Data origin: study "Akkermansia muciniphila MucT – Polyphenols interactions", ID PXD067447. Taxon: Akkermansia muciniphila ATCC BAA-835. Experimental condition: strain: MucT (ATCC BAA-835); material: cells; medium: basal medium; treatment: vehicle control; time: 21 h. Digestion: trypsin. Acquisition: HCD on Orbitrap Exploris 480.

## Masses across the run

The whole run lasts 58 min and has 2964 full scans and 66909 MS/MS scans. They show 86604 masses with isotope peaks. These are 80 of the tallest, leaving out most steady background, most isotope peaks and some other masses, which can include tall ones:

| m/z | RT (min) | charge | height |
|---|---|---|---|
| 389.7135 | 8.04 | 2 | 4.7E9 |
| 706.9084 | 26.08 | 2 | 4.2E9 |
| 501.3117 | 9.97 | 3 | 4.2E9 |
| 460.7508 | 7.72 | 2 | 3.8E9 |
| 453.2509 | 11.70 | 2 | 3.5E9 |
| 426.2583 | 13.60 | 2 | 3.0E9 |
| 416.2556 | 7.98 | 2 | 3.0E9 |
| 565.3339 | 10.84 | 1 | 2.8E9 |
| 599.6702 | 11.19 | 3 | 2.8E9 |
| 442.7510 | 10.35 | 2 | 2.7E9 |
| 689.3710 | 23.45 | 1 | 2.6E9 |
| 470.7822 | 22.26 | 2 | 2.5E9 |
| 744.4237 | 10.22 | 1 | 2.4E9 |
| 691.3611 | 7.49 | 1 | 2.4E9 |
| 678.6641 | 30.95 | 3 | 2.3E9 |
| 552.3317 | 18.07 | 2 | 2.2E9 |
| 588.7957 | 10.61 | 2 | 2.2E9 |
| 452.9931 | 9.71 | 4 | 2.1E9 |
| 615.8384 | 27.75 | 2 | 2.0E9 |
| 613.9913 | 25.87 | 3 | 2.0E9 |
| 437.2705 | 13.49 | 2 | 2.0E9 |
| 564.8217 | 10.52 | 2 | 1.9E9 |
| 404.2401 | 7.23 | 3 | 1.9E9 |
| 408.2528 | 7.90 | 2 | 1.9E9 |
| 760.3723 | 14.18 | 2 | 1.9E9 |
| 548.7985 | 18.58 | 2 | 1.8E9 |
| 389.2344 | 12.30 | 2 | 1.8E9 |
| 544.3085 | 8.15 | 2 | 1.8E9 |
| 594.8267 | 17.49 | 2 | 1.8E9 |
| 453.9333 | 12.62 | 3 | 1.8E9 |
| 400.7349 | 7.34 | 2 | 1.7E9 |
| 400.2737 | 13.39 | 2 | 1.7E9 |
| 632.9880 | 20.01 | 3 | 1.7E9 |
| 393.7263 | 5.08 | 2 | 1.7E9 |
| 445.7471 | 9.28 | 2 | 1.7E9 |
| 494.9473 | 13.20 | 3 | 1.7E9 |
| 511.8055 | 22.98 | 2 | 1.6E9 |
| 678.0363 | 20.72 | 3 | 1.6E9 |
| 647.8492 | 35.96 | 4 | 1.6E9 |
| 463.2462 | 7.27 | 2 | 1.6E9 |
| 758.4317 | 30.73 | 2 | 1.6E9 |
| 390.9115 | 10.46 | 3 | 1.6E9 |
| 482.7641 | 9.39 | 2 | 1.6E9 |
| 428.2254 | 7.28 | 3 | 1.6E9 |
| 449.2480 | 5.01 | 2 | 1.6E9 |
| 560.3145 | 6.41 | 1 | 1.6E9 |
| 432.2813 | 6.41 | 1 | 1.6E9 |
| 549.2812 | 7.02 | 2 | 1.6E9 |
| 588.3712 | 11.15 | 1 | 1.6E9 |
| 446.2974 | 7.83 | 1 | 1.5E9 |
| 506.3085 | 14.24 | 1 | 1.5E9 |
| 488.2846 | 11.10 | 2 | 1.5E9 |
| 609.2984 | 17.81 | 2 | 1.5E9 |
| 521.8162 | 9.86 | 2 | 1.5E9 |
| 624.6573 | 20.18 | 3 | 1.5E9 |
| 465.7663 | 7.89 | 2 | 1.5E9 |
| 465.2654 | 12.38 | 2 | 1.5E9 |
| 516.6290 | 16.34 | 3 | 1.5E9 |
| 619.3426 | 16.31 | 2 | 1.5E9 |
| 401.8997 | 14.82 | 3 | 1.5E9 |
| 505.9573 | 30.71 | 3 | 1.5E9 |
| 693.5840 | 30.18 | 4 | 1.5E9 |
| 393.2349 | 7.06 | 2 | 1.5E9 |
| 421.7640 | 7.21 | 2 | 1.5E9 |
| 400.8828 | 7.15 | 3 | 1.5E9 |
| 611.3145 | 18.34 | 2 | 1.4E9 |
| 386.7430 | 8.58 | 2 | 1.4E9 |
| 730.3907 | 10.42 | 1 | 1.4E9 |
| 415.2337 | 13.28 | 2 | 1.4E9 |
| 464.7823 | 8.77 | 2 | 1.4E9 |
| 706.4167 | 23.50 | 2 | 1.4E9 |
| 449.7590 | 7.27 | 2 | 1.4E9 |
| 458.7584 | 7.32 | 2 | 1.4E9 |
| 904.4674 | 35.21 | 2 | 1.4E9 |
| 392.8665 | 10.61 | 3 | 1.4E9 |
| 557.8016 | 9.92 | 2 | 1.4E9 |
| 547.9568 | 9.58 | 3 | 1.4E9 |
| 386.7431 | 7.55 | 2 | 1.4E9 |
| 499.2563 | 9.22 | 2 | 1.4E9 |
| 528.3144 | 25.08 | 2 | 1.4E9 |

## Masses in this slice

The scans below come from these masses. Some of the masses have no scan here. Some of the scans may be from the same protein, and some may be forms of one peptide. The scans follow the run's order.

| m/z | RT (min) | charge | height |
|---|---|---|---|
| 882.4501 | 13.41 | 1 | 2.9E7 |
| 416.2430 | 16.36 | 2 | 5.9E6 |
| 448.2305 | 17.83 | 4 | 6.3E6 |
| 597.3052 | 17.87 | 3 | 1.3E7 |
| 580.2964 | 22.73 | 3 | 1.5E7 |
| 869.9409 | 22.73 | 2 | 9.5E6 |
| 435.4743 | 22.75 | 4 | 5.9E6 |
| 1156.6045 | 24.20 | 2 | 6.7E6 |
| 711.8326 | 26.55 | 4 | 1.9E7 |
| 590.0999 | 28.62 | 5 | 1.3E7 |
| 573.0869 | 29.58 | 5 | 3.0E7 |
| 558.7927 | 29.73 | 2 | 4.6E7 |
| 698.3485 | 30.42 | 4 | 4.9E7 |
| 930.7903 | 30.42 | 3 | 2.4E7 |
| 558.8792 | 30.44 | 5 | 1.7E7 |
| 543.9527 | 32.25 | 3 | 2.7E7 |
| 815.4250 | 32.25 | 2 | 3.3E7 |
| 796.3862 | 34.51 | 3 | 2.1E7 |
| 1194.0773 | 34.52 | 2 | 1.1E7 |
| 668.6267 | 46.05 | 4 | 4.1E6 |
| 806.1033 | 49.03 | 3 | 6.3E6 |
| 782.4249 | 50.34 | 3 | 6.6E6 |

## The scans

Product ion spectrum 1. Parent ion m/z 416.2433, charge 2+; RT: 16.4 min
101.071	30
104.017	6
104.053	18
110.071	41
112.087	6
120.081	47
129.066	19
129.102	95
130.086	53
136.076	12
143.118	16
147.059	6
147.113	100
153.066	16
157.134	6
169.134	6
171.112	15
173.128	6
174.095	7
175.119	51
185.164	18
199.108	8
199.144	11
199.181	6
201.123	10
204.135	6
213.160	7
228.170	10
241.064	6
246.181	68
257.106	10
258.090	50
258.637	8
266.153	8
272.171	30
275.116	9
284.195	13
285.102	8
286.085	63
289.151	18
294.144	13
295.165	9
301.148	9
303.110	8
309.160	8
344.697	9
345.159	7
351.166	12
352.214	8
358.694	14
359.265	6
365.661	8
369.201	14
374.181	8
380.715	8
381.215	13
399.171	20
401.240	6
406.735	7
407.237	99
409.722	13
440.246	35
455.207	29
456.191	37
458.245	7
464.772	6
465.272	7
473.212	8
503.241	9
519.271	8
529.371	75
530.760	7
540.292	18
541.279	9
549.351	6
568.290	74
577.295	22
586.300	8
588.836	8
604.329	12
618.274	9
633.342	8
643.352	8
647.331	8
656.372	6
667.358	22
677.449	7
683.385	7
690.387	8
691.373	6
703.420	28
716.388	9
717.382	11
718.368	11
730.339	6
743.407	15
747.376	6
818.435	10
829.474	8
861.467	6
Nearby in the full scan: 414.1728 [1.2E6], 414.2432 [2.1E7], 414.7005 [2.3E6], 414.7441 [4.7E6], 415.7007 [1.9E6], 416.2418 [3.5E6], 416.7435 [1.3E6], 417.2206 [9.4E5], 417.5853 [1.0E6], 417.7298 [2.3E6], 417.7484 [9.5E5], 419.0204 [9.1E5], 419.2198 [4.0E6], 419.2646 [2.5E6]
Candidate peptides:
1. QC[Propionamide]LGIVK: very likely
Labelled peaks: 101.071 [a1], 129.102 [y1-H2O], 130.086 [y1-NH3], 143.118 [LG-CO internal], 147.113 [y1], 171.112 [LG internal], 185.164 [IV-CO internal], 213.160 [IV internal], 228.170 [y2-H2O], 246.181 [y2], 275.116 [a2], 284.195 [LGI internal], 285.102 [b2-H2O], 286.085 [b2-NH3], 303.110 [b2], 345.159 [C[Propionamide]LG internal], 352.214 [y6^2], 359.265 [y3], 399.171 [b3-NH3], 407.237 [p-H2O^2], 455.207 [b4-H2O], 456.191 [b4-NH3], 458.245 [C[Propionamide]LGI internal], 473.212 [b4], 529.371 [y5], 568.290 [b5-H2O], 586.300 [b5], 667.358 [b6-H2O], 703.420 [y6]

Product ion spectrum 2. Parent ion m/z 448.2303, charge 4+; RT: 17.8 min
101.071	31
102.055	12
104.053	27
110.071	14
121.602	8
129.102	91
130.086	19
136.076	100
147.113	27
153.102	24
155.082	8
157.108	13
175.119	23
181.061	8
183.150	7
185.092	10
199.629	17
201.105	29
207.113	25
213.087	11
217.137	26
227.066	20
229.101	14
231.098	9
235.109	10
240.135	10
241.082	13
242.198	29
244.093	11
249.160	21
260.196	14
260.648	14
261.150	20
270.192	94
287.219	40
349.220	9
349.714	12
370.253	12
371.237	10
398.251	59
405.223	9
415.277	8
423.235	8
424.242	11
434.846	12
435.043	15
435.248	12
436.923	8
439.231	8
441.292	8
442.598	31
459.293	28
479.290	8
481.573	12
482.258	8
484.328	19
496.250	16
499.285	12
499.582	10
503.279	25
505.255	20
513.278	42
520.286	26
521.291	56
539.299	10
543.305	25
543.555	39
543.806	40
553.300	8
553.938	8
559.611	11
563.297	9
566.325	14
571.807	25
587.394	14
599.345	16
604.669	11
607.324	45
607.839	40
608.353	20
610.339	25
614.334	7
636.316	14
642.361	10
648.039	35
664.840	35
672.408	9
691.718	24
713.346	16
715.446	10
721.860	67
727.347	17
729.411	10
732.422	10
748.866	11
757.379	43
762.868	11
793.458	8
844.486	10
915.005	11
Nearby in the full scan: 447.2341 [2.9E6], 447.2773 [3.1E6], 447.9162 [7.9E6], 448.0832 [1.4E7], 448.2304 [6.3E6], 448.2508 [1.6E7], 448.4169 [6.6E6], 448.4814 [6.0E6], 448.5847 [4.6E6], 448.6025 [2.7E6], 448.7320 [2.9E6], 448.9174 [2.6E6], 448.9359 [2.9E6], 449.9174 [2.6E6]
Candidate peptides:
1. IYANDAHSYRDLPVR: near certain
Labelled peaks: 110.071 [immonium H], 136.076 [immonium Y], 157.108 [y1-H2O], 175.119 [y1], 249.160 [a2], 371.237 [y3], 405.223 [y10^3], 481.573 [y12^3], 484.328 [y4], 503.279 [y8^2], 505.255 [y13^3], 559.611 [y14^3], 563.297 [y9-NH3^2], 571.807 [y9^2], 599.345 [y5], 607.324 [y10^2], 664.840 [y11^2], 713.346 [y12-NH3^2], 721.860 [y12^2], 748.866 [y13-NH3^2], 757.379 [y13^2]

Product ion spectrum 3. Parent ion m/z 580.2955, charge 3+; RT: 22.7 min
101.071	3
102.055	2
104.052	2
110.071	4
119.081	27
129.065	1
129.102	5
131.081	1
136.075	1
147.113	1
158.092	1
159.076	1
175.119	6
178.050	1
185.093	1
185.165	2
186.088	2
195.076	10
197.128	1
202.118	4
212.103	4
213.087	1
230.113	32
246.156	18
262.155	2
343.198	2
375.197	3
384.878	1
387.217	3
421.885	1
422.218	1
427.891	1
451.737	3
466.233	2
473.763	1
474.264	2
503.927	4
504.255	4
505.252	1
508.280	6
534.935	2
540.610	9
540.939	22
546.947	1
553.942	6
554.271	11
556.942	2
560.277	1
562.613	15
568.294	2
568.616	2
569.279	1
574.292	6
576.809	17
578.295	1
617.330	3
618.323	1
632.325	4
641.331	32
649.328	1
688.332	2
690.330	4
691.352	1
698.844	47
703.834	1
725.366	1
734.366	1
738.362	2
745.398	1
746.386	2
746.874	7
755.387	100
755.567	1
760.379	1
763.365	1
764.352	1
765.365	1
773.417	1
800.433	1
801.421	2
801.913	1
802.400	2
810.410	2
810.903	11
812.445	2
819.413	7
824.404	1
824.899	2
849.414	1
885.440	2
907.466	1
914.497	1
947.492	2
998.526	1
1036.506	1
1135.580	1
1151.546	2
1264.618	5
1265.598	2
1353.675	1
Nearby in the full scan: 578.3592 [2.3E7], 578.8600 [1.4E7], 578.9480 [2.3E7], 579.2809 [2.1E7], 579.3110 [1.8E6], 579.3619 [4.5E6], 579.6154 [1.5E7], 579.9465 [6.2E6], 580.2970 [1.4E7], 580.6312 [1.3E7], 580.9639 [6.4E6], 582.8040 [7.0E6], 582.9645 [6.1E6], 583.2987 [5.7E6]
Candidate peptides:
1. TQLDEHLERLEEAR: near certain
Labelled peaks: 101.071 [immonium Q], 102.055 [immonium E], 110.071 [immonium H], 158.092 [y1-NH3], 175.119 [y1], 202.118 [a2], 212.103 [b2-H2O], 213.087 [b2-NH3], 230.113 [b2], 246.156 [y2], 343.198 [b3], 375.197 [y3], 387.217 [y6^2], 451.737 [y7^2], 466.233 [y11^3], 503.927 [y12^3], 508.280 [y8^2], 568.294 [y9-NH3^2], 574.292 [p-H2O^3], 576.809 [y9^2], 617.330 [y5], 618.323 [b10^2], 632.325 [y10-H2O^2], 641.331 [y10^2], 690.330 [y11-NH3^2], 698.844 [y11^2], 738.362 [b12-H2O^2], 746.386 [y12-H2O^2], 746.874 [y12-NH3^2], 755.387 [y12^2], 810.410 [y13-H2O^2], 810.903 [y13-NH3^2], 819.413 [y13^2], 885.440 [y7-NH3], 998.526 [y8-NH3], 1135.580 [y9-NH3], 1264.618 [y10-NH3]

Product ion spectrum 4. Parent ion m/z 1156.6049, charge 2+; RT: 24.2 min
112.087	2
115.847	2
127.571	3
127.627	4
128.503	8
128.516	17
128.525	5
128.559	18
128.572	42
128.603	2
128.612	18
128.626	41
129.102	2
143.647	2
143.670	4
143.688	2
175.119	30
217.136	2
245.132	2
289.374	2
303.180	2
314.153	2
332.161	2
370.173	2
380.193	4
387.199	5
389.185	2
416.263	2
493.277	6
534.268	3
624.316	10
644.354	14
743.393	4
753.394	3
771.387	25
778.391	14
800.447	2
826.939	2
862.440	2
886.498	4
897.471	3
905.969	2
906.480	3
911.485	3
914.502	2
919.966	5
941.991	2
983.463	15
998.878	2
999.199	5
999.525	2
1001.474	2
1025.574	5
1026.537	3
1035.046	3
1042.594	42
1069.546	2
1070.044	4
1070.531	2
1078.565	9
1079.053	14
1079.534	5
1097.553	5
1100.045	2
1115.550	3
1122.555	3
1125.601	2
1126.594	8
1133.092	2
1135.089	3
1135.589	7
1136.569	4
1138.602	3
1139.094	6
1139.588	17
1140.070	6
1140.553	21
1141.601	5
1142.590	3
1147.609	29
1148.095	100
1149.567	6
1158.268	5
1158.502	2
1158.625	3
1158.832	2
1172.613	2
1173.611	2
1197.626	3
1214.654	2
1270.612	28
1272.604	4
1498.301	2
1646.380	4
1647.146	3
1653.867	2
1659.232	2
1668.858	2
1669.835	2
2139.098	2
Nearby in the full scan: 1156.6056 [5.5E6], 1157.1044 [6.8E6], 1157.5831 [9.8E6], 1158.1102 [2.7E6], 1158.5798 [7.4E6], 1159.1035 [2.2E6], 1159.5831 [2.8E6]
Candidate peptides:
1. IMSVASAFYKGDKNRPMLQR: near certain
Labelled peaks: 112.087 [immonium R-NH3], 175.119 [y1], 217.136 [a2], 245.132 [b2], 303.180 [y2], 314.153 [b3-H2O], 332.161 [b3], 389.185 [MSVA internal], 416.263 [y3], 644.354 [y5], 753.394 [y12^2], 800.447 [y6], 826.939 [y13^2], 862.440 [y14^2], 897.471 [y7-NH3], 905.969 [y15^2], 914.502 [y7], 1025.574 [y8-NH3], 1042.594 [y8], 1069.546 [b19^2], 1070.044 [b19^2+i], 1100.045 [y19^2], 1139.588 [y9-H2O], 1147.609 [p-H2O^2], 1148.095 [p-NH3^2], 1197.626 [y10-NH3], 1214.654 [y10], 1270.612 [b12], 1668.858 [b15]

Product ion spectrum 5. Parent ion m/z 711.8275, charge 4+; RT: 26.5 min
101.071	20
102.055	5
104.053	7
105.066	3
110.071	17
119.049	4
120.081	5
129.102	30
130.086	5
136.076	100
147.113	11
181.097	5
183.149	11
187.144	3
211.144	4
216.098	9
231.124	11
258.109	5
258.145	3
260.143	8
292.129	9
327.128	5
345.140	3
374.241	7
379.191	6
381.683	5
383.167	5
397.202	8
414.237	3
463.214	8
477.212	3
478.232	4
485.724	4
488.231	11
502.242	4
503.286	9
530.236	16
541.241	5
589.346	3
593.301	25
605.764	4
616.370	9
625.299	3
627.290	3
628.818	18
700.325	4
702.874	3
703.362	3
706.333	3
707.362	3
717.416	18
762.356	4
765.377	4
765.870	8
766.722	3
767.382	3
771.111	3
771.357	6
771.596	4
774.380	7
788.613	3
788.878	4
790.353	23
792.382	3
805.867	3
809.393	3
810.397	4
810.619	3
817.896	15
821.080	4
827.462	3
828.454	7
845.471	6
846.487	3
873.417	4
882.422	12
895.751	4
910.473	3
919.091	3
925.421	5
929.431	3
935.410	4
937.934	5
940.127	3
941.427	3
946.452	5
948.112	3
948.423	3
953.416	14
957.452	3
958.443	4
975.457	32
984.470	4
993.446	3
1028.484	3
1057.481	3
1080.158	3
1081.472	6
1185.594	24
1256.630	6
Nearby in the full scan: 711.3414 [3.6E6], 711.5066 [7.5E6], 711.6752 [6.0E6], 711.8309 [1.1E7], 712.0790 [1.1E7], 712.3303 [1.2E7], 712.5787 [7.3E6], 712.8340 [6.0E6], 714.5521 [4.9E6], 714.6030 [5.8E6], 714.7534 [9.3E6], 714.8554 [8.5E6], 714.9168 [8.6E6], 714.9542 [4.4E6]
Candidate peptides:
1. TSGHFPYYQESQYAPIPERDAMEK: near certain
Labelled peaks: 101.071 [immonium Q], 102.055 [immonium E], 104.053 [immonium M], 110.071 [immonium H], 120.081 [immonium F], 129.102 [y1-H2O], 130.086 [y1-NH3], 136.076 [immonium Y], 147.113 [y1], 183.149 [PI-CO internal], 211.144 [PI internal], 216.098 [SQ internal], 258.109 [QE internal], 258.145 [y2-H2O], 292.129 [YQ internal], 327.128 [QES-H2O internal], 345.140 [QES internal], 383.167 [b4], 477.212 [b8^2], 478.232 [y4], 488.231 [y8^2], 502.242 [a5], 530.236 [b5], 541.241 [b9^2], 593.301 [y10^2], 605.764 [b10^2], 627.290 [b6], 628.818 [y11^2], 762.356 [a7], 765.377 [y13-H2O^2], 765.870 [y13-NH3^2], 774.380 [y13^2], 790.353 [b7], 817.896 [y14^2], 873.417 [y15-H2O^2], 882.422 [y15^2], 925.421 [a8], 937.934 [y16-NH3^2], 946.452 [y16^2], 953.416 [b8], 957.452 [y8-H2O], 975.457 [y8], 1081.472 [b9], 1185.594 [y10], 1256.630 [y11]

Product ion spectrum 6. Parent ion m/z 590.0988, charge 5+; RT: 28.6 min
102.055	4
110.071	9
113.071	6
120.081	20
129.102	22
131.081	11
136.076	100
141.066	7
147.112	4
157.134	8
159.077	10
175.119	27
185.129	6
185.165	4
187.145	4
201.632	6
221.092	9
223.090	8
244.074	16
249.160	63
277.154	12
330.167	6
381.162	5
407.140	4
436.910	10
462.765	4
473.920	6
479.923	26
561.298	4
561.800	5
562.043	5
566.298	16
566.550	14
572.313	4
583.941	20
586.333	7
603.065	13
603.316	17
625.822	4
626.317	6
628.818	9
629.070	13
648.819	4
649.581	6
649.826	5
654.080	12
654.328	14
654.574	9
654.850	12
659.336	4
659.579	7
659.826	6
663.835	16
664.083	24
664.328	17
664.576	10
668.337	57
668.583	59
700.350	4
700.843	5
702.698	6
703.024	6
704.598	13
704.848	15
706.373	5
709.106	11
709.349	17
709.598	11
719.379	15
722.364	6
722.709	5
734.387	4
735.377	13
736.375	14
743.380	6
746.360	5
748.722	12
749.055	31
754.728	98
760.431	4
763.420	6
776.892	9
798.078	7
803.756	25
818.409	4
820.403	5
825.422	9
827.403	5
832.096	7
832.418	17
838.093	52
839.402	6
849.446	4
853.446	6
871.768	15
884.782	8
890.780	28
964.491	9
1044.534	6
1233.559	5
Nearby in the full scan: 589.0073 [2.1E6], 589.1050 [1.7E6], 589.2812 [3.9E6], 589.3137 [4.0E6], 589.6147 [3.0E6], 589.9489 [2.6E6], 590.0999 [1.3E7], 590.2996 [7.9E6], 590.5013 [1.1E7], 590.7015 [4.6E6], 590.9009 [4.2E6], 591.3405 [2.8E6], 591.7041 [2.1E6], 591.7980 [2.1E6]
Candidate peptides:
1. IYGTCFPNRTQLDEHLERLEEARR: near certain
Labelled peaks: 102.055 [immonium E], 110.071 [immonium H], 120.081 [immonium F], 131.081 [GT-CO internal], 136.076 [immonium Y], 141.066 [GT-H2O internal], 159.077 [GT internal], 175.119 [y1], 201.632 [y3^2], 221.092 [YG internal], 249.160 [a2], 277.154 [b2], 436.910 [y10^3], 479.923 [y11^3], 586.333 [y9^2], 654.850 [y10^2], 719.379 [y11^2], 722.364 [y17^3], 746.360 [b13-H2O^2], 754.728 [y18^3], 776.892 [y12^2], 803.756 [y19^3], 838.093 [y20^3], 871.768 [y21^3], 890.780 [y22^3]

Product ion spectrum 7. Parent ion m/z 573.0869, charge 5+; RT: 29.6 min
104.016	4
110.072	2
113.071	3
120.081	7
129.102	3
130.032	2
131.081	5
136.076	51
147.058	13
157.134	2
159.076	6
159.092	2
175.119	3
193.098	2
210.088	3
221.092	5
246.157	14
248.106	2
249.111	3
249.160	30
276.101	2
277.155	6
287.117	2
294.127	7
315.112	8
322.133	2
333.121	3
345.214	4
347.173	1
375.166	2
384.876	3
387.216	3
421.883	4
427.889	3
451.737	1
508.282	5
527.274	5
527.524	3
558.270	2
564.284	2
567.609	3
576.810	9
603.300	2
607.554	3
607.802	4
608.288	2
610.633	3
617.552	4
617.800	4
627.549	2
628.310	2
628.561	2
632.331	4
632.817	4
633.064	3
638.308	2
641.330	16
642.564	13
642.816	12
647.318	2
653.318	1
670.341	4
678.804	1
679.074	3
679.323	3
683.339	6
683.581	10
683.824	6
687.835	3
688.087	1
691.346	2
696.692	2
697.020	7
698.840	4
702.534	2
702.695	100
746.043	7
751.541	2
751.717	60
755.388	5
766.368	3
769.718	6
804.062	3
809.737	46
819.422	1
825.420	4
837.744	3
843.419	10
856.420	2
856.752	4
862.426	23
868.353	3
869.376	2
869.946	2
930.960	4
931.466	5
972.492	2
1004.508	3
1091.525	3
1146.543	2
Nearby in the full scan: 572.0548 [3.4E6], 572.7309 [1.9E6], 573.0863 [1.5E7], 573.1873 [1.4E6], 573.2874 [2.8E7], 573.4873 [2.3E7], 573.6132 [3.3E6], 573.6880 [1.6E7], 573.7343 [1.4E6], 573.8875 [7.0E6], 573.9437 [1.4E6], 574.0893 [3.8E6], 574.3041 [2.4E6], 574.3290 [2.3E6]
Against scan 6, the neutral mass is about 85.06 Da lighter. Recurring here: scan 6's b2 and y1. Moved by the same mass, divided by the ion's charge: scan 6's y20^3 to 809.737 (y19^3 here), y21^3 to 843.419 (y20^3 here), y22^3 to 862.426 (y21^3 here).
Candidate peptides:
1. IYGTC[Propionamide]FPNRTQLDEHLERLEEAR: likely
Labelled peaks: 110.072 [immonium H], 120.081 [immonium F], 131.081 [GT-CO internal], 136.076 [immonium Y], 159.076 [GT internal], 175.119 [y1], 193.098 [YG-CO internal], 221.092 [YG internal], 246.157 [y2], 248.106 [TC[Propionamide]-CO internal], 249.160 [a2], 276.101 [TC[Propionamide] internal], 277.155 [b2], 315.112 [GTC[Propionamide]-H2O internal], 333.121 [GTC[Propionamide] internal], 384.876 [y9^3], 387.216 [y6^2], 427.889 [y10^3], 451.737 [y7^2], 508.282 [y8^2], 576.810 [y9^2], 632.331 [y15^3], 632.817 [y10-NH3^2], 641.330 [y10^2], 670.341 [y16^3], 698.840 [y11^2], 702.695 [y17^3], 751.717 [y18^3], 755.388 [y12^2], 809.737 [y19^3], 819.422 [y13^2], 843.419 [y20^3], 862.426 [y21^3], 869.946 [y14^2]

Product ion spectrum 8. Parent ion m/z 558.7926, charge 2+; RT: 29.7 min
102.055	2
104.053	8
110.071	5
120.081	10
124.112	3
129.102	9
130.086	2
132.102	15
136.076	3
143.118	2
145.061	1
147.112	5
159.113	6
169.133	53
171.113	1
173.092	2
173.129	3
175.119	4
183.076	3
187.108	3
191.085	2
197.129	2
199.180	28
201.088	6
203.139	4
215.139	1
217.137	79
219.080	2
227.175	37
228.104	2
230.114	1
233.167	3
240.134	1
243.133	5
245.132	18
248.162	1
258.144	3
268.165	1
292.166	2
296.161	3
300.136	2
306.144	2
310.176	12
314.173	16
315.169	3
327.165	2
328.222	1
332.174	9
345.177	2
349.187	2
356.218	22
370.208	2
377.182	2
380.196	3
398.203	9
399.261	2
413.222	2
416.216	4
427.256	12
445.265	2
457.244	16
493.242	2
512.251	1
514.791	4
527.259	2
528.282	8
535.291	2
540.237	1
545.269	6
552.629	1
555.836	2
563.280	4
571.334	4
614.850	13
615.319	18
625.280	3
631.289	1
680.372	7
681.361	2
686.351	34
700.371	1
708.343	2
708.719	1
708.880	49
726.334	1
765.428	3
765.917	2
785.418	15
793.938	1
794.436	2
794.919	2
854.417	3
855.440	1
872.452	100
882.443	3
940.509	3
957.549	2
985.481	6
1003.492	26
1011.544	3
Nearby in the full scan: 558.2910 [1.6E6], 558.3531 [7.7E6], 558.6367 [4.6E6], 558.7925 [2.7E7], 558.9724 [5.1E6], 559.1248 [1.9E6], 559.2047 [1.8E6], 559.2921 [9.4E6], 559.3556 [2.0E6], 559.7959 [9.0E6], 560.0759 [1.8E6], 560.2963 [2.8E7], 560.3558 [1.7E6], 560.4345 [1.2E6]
Candidate peptides:
1. IMSVASAFYK: near certain
Labelled peaks: 104.053 [immonium M], 120.081 [immonium F], 129.102 [y1-H2O], 130.086 [y1-NH3], 136.076 [immonium Y], 143.118 [VA-CO internal], 147.112 [y1], 159.113 [SV-CO internal], 171.113 [VA internal], 187.108 [SV internal], 191.085 [MS-CO internal], 217.137 [a2], 219.080 [MS internal], 230.114 [ASA internal], 240.134 [SVA-H2O internal], 245.132 [b2], 258.144 [SVA internal], 292.166 [y2-H2O], 306.144 [SAF internal], 310.176 [y2], 345.177 [SVAS internal], 377.182 [ASAF internal], 413.222 [b4-H2O], 457.244 [y3], 493.242 [y9-H2O^2], 528.282 [y4], 615.319 [y5], 686.351 [y6], 785.418 [y7], 872.452 [y8], 985.481 [y9-H2O], 1003.492 [y9]

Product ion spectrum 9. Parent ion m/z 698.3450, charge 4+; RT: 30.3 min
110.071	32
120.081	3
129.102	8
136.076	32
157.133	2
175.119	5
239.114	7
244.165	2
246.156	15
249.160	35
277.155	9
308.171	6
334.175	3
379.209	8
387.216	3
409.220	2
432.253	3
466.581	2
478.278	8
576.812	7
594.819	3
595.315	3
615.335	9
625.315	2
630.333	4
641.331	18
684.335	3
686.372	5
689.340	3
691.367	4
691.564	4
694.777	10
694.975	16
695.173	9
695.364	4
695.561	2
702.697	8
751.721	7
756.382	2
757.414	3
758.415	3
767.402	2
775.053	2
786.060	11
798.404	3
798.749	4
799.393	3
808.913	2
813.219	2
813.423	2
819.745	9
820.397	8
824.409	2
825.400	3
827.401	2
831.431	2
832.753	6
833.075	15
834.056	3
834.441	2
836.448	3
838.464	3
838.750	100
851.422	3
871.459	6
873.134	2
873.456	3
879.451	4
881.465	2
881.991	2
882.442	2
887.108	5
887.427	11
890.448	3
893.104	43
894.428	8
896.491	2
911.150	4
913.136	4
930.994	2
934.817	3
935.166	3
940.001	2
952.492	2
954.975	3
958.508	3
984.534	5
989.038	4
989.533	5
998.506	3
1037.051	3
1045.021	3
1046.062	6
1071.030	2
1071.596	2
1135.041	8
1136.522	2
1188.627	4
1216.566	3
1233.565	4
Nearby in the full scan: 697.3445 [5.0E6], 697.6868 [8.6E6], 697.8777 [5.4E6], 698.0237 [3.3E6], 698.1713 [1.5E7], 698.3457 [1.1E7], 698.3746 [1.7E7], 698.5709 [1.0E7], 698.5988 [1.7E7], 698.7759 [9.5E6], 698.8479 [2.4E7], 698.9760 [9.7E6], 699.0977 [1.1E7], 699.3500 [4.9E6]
Relative to scan 6, this peptide measures about 156.11 Da lighter. The peaks in common include that scan's b2 and y1. Shifted by that mass, divided by the ion's charge: that scan's y11^2 to 641.331 (y10^2 here), y18^3 to 702.697 (y17^3 here), y19^3 to 751.721 (y18^3 here), y20^3 to 786.060 (y19^3 here), y21^3 to 819.745 (y20^3 here).
Candidate peptides:
1. IYGTCFPNRTQLDEHLERLEEAR: near certain
Labelled peaks: 110.071 [immonium H], 120.081 [immonium F], 136.076 [immonium Y], 175.119 [y1], 246.156 [y2], 249.160 [a2], 277.155 [b2], 334.175 [b3], 387.216 [y6^2], 576.812 [y9^2], 641.331 [y10^2], 689.340 [b12-NH3^2], 702.697 [y17^3], 751.721 [y18^3], 786.060 [y19^3], 819.745 [y20^3], 838.750 [y21^3], 893.104 [y22^3], 1045.021 [y17-NH3^2], 1135.041 [b19-H2O^2], 1136.522 [b10-NH3]
Apparently also in the isolation window: HTGLKTLTEIAGIRPSDSVNHAGFLNAAHVGFR (5+), giving 239.114 [b2], 379.209 [y3], 409.220 [b4], 478.278 [y4], 615.335 [y5], 686.372 [y6], 757.414 [y7], 871.459 [y8], 984.534 [y9], 1188.627 [y11]

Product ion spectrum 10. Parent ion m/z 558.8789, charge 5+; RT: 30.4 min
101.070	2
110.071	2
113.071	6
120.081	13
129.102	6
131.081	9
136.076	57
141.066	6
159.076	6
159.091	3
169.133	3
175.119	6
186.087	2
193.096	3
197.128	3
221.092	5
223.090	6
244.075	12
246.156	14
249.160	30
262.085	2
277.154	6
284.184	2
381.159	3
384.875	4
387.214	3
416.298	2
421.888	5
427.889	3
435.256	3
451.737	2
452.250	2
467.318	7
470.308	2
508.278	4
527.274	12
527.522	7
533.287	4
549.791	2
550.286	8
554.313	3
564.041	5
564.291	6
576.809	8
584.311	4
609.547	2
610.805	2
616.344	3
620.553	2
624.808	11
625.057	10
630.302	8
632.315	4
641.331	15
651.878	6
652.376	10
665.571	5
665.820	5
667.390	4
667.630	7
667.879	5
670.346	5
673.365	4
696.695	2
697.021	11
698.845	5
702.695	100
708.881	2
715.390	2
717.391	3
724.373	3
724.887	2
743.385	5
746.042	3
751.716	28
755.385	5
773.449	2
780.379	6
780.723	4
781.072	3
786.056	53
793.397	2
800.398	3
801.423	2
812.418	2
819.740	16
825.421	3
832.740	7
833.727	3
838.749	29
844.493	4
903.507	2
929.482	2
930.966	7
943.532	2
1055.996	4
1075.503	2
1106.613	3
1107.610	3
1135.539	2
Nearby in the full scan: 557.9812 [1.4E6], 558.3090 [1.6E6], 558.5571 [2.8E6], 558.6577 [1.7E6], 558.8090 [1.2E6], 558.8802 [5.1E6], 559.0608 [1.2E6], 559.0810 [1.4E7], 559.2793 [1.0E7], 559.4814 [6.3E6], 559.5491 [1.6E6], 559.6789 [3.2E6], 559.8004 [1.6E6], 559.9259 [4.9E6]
The same neutral mass as scan 9, at another charge and at about the same time. Shared peaks include that scan's y6^2, y9^2, y10^2, y17^3, y18^3, y19^3, y20^3 and y21^3.
Candidate peptides:
1. IYGTCFPNRTQLDEHLERLEEAR: near certain
Labelled peaks: 101.070 [immonium Q], 110.071 [immonium H], 120.081 [immonium F], 131.081 [GT-CO internal], 136.076 [immonium Y], 141.066 [GT-H2O internal], 159.076 [GT internal], 175.119 [y1], 193.096 [YG-CO internal], 221.092 [YG internal], 244.075 [GTC-H2O internal], 246.156 [y2], 249.160 [a2], 262.085 [GTC internal], 277.154 [b2], 384.875 [y9^3], 387.214 [y6^2], 427.889 [y10^3], 451.737 [y7^2], 508.278 [y8^2], 576.809 [y9^2], 630.302 [b16^3], 641.331 [y10^2], 670.346 [y16^3], 698.845 [y11^2], 702.695 [y17^3], 751.716 [y18^3], 755.385 [y12^2], 786.056 [y19^3], 819.740 [y20^3], 838.749 [y21^3], 1135.539 [b10-H2O]

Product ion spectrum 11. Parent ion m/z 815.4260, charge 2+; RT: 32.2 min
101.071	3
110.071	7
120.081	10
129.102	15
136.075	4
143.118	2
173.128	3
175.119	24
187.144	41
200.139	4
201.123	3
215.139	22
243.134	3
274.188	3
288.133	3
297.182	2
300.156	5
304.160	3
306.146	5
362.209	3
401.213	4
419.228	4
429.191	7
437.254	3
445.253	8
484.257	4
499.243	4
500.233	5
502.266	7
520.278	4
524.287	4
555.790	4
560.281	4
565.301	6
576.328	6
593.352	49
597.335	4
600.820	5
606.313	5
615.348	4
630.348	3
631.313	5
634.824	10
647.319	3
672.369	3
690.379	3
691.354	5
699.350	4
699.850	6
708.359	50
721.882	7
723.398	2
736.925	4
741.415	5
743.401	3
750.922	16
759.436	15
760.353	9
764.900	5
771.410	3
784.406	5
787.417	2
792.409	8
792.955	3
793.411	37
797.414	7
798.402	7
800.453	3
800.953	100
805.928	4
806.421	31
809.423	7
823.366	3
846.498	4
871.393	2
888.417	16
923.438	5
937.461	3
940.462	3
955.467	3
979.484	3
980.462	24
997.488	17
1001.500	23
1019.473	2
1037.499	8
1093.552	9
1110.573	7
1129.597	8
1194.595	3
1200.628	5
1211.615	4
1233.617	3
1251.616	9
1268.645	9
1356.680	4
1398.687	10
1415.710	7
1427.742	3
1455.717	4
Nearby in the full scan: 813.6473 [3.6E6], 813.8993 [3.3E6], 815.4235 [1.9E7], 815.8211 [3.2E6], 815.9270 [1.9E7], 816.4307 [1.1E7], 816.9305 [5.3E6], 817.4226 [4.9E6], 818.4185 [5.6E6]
Candidate peptides:
1. TIFGTLGMTDYRVR: near certain
Labelled peaks: 120.081 [immonium F], 136.075 [immonium Y], 175.119 [y1], 187.144 [a2], 215.139 [b2], 274.188 [y2], 288.133 [FGT-H2O internal], 306.146 [FGT internal], 362.209 [b3], 401.213 [b4-H2O], 419.228 [b4], 499.243 [y8^2], 502.266 [b5-H2O], 520.278 [b5], 555.790 [y9^2], 576.328 [y4-NH3], 593.352 [y4], 606.313 [y10^2], 615.348 [b6-H2O], 634.824 [y11^2], 672.369 [b7-H2O], 690.379 [b7], 691.354 [y5-NH3], 699.350 [y12-H2O^2], 699.850 [y12-NH3^2], 708.359 [y12^2], 764.900 [y13^2], 792.409 [y6-NH3], 806.421 [p-H2O^2], 809.423 [y6], 923.438 [y7-NH3], 940.462 [y7], 979.484 [y8-H2O], 980.462 [y8-NH3], 997.488 [y8], 1037.499 [b10], 1093.552 [y9-NH3], 1110.573 [y9], 1194.595 [y10-NH3], 1211.615 [y10], 1251.616 [y11-NH3], 1268.645 [y11], 1398.687 [y12-NH3], 1415.710 [y12], 1427.742 [a13], 1455.717 [b13]

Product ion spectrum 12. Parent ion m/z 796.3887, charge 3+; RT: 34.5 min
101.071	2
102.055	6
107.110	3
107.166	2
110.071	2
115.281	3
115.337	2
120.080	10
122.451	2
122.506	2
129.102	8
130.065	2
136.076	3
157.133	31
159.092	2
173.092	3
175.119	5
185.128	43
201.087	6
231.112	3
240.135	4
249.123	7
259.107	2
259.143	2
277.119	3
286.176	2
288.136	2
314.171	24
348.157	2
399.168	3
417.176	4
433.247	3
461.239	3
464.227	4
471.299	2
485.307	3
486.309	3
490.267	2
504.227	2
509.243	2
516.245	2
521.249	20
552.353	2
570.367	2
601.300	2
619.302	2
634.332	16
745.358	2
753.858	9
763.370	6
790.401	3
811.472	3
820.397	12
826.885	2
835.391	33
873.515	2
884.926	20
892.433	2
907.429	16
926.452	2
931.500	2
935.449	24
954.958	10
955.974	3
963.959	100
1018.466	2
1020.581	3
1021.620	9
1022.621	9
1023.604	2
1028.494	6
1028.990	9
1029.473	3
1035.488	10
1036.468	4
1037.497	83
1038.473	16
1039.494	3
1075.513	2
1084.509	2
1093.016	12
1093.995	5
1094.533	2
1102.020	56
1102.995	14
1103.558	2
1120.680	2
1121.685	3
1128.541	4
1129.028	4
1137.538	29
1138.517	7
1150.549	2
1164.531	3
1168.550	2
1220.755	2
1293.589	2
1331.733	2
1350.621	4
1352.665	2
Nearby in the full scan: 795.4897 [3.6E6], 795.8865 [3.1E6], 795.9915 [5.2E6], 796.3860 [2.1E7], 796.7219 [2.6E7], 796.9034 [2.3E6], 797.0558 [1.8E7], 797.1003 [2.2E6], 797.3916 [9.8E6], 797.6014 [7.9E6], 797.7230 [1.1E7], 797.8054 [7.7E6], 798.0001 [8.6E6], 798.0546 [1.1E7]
Candidate peptides:
1. LAEFGTVYRWEQSGELGGMTR: near certain
Labelled peaks: 101.071 [immonium Q], 102.055 [immonium E], 120.080 [immonium F], 136.076 [immonium Y], 157.133 [a2], 159.092 [immonium W], 173.092 [AE-CO internal], 175.119 [y1], 185.128 [b2], 201.087 [AE internal], 249.123 [EF-CO internal], 259.107 [EF-H2O internal], 259.143 [y2-NH3], 277.119 [EF internal], 286.176 [a3], 314.171 [b3], 348.157 [AEF internal], 433.247 [a4], 461.239 [b4], 464.227 [y4], 504.227 [y5-NH3], 509.243 [y10-H2O^2], 521.249 [y5], 601.300 [b6-H2O], 634.332 [y6], 753.858 [y13^2], 763.370 [y7], 820.397 [y8], 826.885 [y14-NH3^2], 835.391 [y14^2], 884.926 [y15^2], 907.429 [y9], 926.452 [y16-H2O^2], 935.449 [y16^2], 954.958 [y17-H2O^2], 963.959 [y17^2], 1018.466 [y10-NH3], 1028.494 [y18-H2O^2], 1028.990 [y18-H2O^2+i], 1035.488 [y10], 1037.497 [y18^2], 1093.016 [y19-H2O^2], 1102.020 [y19^2], 1129.028 [y20-NH3^2], 1137.538 [y20^2], 1164.531 [y11], 1350.621 [y12], 1352.665 [b11]

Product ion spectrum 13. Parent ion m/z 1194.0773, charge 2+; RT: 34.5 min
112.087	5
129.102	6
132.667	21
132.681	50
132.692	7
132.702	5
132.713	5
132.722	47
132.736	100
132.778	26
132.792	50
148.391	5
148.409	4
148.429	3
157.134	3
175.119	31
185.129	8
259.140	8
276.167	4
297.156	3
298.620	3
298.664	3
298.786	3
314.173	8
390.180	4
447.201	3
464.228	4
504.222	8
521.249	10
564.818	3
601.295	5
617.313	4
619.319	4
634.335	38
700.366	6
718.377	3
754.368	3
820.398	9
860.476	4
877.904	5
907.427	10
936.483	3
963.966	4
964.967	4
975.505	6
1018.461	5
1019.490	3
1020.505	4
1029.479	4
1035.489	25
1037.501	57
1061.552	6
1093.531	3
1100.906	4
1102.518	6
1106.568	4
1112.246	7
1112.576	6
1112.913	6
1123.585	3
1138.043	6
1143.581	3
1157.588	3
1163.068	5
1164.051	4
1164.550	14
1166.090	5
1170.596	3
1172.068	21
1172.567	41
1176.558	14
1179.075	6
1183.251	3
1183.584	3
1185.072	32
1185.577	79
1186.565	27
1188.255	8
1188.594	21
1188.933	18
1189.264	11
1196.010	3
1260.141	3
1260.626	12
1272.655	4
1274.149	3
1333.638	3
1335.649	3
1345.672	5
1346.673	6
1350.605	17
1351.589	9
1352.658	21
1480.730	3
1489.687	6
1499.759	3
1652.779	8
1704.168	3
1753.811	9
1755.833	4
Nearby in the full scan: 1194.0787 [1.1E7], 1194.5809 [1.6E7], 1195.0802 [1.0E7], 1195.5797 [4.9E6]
The same neutral mass as scan 12, at another charge and at about the same time. The peaks in common include scan 12's y6, y8, y9, y10, y11, y12, y17^2 and y18^2.
Candidate peptides:
1. LAEFGTVYRWEQSGELGGMTR: near certain
Labelled peaks: 112.087 [immonium R-NH3], 157.134 [a2], 175.119 [y1], 185.129 [b2], 259.140 [y2-NH3], 276.167 [y2], 314.173 [b3], 390.180 [y3-NH3], 447.201 [y4-NH3], 464.228 [y4], 504.222 [y5-NH3], 521.249 [y5], 601.295 [b6-H2O], 617.313 [y6-NH3], 619.319 [b6], 634.335 [y6], 700.366 [b7-H2O], 718.377 [b7], 820.398 [y8], 907.427 [y9], 963.966 [y17^2], 1018.461 [y10-NH3], 1020.505 [b9-NH3], 1035.489 [y10], 1037.501 [y18^2], 1164.550 [y11], 1185.072 [p-H2O^2], 1185.577 [p-NH3^2], 1335.649 [b11-NH3], 1350.605 [y12], 1352.658 [b11], 1480.730 [b12], 1489.687 [y13-NH3], 1652.779 [y14-NH3], 1753.811 [b15]

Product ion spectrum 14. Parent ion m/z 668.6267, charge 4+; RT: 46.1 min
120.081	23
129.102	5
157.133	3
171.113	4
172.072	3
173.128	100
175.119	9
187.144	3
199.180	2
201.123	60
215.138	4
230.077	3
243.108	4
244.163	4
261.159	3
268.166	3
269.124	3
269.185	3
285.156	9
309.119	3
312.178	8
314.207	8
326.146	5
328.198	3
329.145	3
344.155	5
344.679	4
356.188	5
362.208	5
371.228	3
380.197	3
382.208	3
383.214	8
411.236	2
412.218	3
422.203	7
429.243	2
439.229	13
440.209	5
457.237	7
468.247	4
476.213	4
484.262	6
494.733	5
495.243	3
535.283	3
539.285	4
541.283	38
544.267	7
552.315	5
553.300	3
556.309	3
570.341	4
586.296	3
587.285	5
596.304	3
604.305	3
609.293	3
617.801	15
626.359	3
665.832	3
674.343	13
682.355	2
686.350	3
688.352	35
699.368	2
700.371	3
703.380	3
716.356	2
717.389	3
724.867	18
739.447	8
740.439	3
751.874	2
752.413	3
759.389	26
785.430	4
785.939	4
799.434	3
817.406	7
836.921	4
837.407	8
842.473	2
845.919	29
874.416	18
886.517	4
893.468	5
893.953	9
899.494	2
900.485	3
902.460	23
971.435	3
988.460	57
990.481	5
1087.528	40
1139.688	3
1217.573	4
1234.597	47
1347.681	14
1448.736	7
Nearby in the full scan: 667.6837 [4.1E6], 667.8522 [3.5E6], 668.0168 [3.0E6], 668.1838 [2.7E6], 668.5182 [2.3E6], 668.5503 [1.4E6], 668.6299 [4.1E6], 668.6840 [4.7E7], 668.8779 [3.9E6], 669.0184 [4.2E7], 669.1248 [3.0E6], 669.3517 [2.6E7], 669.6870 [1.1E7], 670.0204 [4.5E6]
Candidate peptides:
1. LGRELGLFCIDESVGQGLILWKPK: very likely
Labelled peaks: 120.081 [immonium F], 129.102 [y1-H2O], 171.113 [b2], 244.163 [y2], 439.229 [b4-NH3], 552.315 [b5-NH3], 570.341 [y10^2], 626.359 [b6], 739.447 [b7], 785.430 [y14^2], 785.939 [y14^2+i], 842.473 [b23^3], 886.517 [b8], 893.468 [y16^2], 1139.688 [y10]
Apparently also in the isolation window: SLLGNATLFVNDAFGTAHR (3+), giving 175.119 [y1], 201.123 [b2], 312.178 [y2], 314.207 [b3], 371.228 [b4], 383.214 [y3], 484.262 [y4], 541.283 [y5], 556.309 [b6], 688.352 [y6], 759.389 [y7], 874.416 [y8], 988.460 [y9], 1087.528 [y10], 1234.597 [y11], 1347.681 [y12]

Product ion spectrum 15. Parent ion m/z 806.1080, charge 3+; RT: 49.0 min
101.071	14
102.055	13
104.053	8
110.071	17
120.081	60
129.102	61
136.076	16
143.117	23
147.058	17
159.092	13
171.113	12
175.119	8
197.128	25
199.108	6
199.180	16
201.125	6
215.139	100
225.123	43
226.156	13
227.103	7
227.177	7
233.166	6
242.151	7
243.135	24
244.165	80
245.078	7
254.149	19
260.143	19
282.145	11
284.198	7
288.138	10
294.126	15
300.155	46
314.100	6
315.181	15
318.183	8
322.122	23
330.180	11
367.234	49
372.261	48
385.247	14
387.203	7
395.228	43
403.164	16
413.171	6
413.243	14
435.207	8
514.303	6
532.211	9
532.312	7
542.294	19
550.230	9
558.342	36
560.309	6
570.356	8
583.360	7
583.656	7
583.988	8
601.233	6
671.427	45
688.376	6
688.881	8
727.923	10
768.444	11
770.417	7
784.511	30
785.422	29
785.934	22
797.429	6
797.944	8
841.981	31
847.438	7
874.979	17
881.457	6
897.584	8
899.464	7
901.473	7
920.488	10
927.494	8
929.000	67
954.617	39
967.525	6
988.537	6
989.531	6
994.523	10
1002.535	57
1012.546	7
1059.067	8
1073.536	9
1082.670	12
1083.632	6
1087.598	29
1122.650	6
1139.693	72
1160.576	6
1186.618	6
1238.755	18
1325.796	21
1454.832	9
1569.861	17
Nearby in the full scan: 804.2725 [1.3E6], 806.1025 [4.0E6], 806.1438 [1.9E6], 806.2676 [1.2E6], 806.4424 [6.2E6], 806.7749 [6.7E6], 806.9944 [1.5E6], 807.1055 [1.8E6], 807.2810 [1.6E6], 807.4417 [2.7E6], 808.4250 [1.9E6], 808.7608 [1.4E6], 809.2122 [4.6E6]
Against scan 14, this peptide measures about 255.18 Da lighter. The peaks in common include that scan's y2, y10 and y14^2.
Candidate peptides:
1. ELGLFC[Propionamide]IDESVGQGLILWKPK: very likely
Labelled peaks: 101.071 [immonium Q], 102.055 [a1], 120.081 [immonium F], 129.102 [y1-H2O], 143.117 [LG-CO internal], 159.092 [immonium W], 171.113 [LG internal], 199.180 [LI-CO internal], 215.139 [a2], 225.123 [b2-H2O], 226.156 [y2-H2O], 227.177 [LI internal], 243.135 [b2], 244.165 [y2], 245.078 [DE internal], 260.143 [C[Propionamide]I-CO internal], 282.145 [b3-H2O], 284.198 [LGL internal], 288.138 [C[Propionamide]I internal], 294.126 [FC[Propionamide]-CO internal], 300.155 [b3], 315.181 [WK internal], 318.183 [GLF internal], 322.122 [FC[Propionamide] internal], 372.261 [y3], 385.247 [a4], 395.228 [b4-H2O], 403.164 [C[Propionamide]ID internal], 413.243 [b4], 435.207 [LFC[Propionamide] internal], 532.211 [C[Propionamide]IDE internal], 532.312 [a5], 542.294 [b5-H2O], 550.230 [FC[Propionamide]ID internal], 558.342 [y4], 560.309 [b5], 570.356 [y10^2], 671.427 [y5], 727.923 [y13^2], 784.511 [y6], 785.422 [y14^2], 841.981 [y15^2], 847.438 [b7], 897.584 [y7], 920.488 [y16-NH3^2], 929.000 [y16^2], 954.617 [y8], 1002.535 [y17^2], 1059.067 [y18^2], 1082.670 [y9], 1087.598 [y19^2], 1122.650 [y10-NH3], 1139.693 [y10], 1238.755 [y11], 1325.796 [y12], 1454.832 [y13], 1569.861 [y14]

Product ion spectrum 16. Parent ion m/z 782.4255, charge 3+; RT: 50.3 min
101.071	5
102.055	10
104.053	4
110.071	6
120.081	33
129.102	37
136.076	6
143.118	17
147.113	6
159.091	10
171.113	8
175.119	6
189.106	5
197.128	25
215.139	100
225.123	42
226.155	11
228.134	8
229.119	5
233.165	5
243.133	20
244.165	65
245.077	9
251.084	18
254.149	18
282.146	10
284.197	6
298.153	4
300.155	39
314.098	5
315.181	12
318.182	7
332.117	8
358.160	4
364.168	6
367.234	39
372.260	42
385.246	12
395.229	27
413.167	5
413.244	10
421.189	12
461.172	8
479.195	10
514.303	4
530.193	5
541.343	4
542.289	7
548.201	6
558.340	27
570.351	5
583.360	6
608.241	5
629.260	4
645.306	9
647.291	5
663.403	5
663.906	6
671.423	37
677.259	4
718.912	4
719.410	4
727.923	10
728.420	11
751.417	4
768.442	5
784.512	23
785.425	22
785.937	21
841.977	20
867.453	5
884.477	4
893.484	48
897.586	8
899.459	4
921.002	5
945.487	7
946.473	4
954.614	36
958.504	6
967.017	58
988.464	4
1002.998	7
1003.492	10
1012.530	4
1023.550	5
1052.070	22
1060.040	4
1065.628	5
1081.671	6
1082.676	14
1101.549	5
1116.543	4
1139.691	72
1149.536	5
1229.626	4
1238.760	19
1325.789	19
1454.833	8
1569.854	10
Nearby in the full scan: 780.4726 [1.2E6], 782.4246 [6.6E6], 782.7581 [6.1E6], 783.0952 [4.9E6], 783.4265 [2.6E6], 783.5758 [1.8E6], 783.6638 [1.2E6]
Relative to scan 15, the neutral mass is about 71.05 Da lighter. Recurring here: scan 15's y10, y10^2, y11, y12, y13, y13^2, y14 and y15^2. Shifted by that mass, divided by the ion's charge: that scan's y16^2 to 893.484, y17^2 to 967.017, y18^2 to 1023.550, y19^2 to 1052.070.
Candidate peptides:
1. ELGLFCIDESVGQGLILWKPK: near certain
Labelled peaks: 101.071 [immonium Q], 102.055 [a1], 120.081 [immonium F], 129.102 [y1-H2O], 143.118 [LG-CO internal], 147.113 [y1], 159.091 [immonium W], 171.113 [LG internal], 215.139 [a2], 225.123 [b2-H2O], 226.155 [y2-H2O], 229.119 [ID internal], 243.133 [b2], 244.165 [y2], 245.077 [DE internal], 251.084 [FC internal], 282.146 [b3-H2O], 284.197 [LGL internal], 300.155 [b3], 315.181 [WK internal], 318.182 [GLF internal], 358.160 [IDE internal], 364.168 [LFC internal], 372.260 [y3], 385.246 [a4], 395.229 [b4-H2O], 413.244 [b4], 421.189 [GLFC internal], 461.172 [CIDE internal], 479.195 [FCID internal], 558.340 [y4], 570.351 [y10^2], 645.306 [b6-H2O], 663.403 [y12^2], 663.906 [y12^2+i], 671.423 [y5], 718.912 [y13-H2O^2], 719.410 [y13-NH3^2], 727.923 [y13^2], 728.420 [y13^2+i], 784.512 [y6], 841.977 [y15^2], 884.477 [y16-H2O^2], 893.484 [y16^2], 897.586 [y7], 954.614 [y8], 958.504 [y17-NH3^2], 967.017 [y17^2], 1023.550 [y18^2], 1052.070 [y19^2], 1082.676 [y9], 1139.691 [y10], 1238.760 [y11], 1325.789 [y12], 1454.833 [y13], 1569.854 [y14]

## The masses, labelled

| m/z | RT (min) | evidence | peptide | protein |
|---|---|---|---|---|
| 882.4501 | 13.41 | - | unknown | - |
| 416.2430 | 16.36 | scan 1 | QC[Propionamide]LGIVK | thrS |
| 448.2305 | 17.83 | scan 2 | IYANDAHSYRDLPVR | thrS |
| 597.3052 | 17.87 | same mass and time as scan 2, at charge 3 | IYANDAHSYRDLPVR | thrS |
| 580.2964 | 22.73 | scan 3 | TQLDEHLERLEEAR | thrS |
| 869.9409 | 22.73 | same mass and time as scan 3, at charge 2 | TQLDEHLERLEEAR | thrS |
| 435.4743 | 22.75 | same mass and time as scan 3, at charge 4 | TQLDEHLERLEEAR | thrS |
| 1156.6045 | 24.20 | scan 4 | IMSVASAFYKGDKNRPMLQR | thrS |
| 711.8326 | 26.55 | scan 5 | TSGHFPYYQESQYAPIPERDAMEK | thrS |
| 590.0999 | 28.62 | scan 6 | IYGTCFPNRTQLDEHLERLEEARR | thrS |
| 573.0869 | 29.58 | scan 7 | IYGTC[Propionamide]FPNRTQLDEHLERLEEAR (uncertain) | thrS, if the peptide is right |
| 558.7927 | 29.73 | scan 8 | IMSVASAFYK | thrS |
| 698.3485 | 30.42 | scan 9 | IYGTCFPNRTQLDEHLERLEEAR | thrS |
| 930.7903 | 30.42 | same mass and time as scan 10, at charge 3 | IYGTCFPNRTQLDEHLERLEEAR | thrS |
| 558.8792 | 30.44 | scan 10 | IYGTCFPNRTQLDEHLERLEEAR | thrS |
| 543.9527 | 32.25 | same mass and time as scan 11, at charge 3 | TIFGTLGMTDYRVR | thrS |
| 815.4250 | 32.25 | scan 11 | TIFGTLGMTDYRVR | thrS |
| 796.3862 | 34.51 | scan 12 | LAEFGTVYRWEQSGELGGMTR | thrS |
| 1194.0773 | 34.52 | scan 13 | LAEFGTVYRWEQSGELGGMTR | thrS |
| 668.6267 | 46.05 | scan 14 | LGRELGLFCIDESVGQGLILWKPK | thrS |
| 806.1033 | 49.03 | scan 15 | ELGLFC[Propionamide]IDESVGQGLILWKPK | thrS |
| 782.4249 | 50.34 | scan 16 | ELGLFCIDESVGQGLILWKPK | thrS |

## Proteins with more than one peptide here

- Scans 1, 2, 3, 4, 5, 6, 8, 9, 10, 11, 12, 13, 14, 15 and 16: 12 peptides of Threonine--tRNA ligase (thrS, B2UMJ4). These scans cover residues 158-201, 207-230, 267-290, 326-361 and 385-405 of its 630 residues. Scan 7 may belong here too.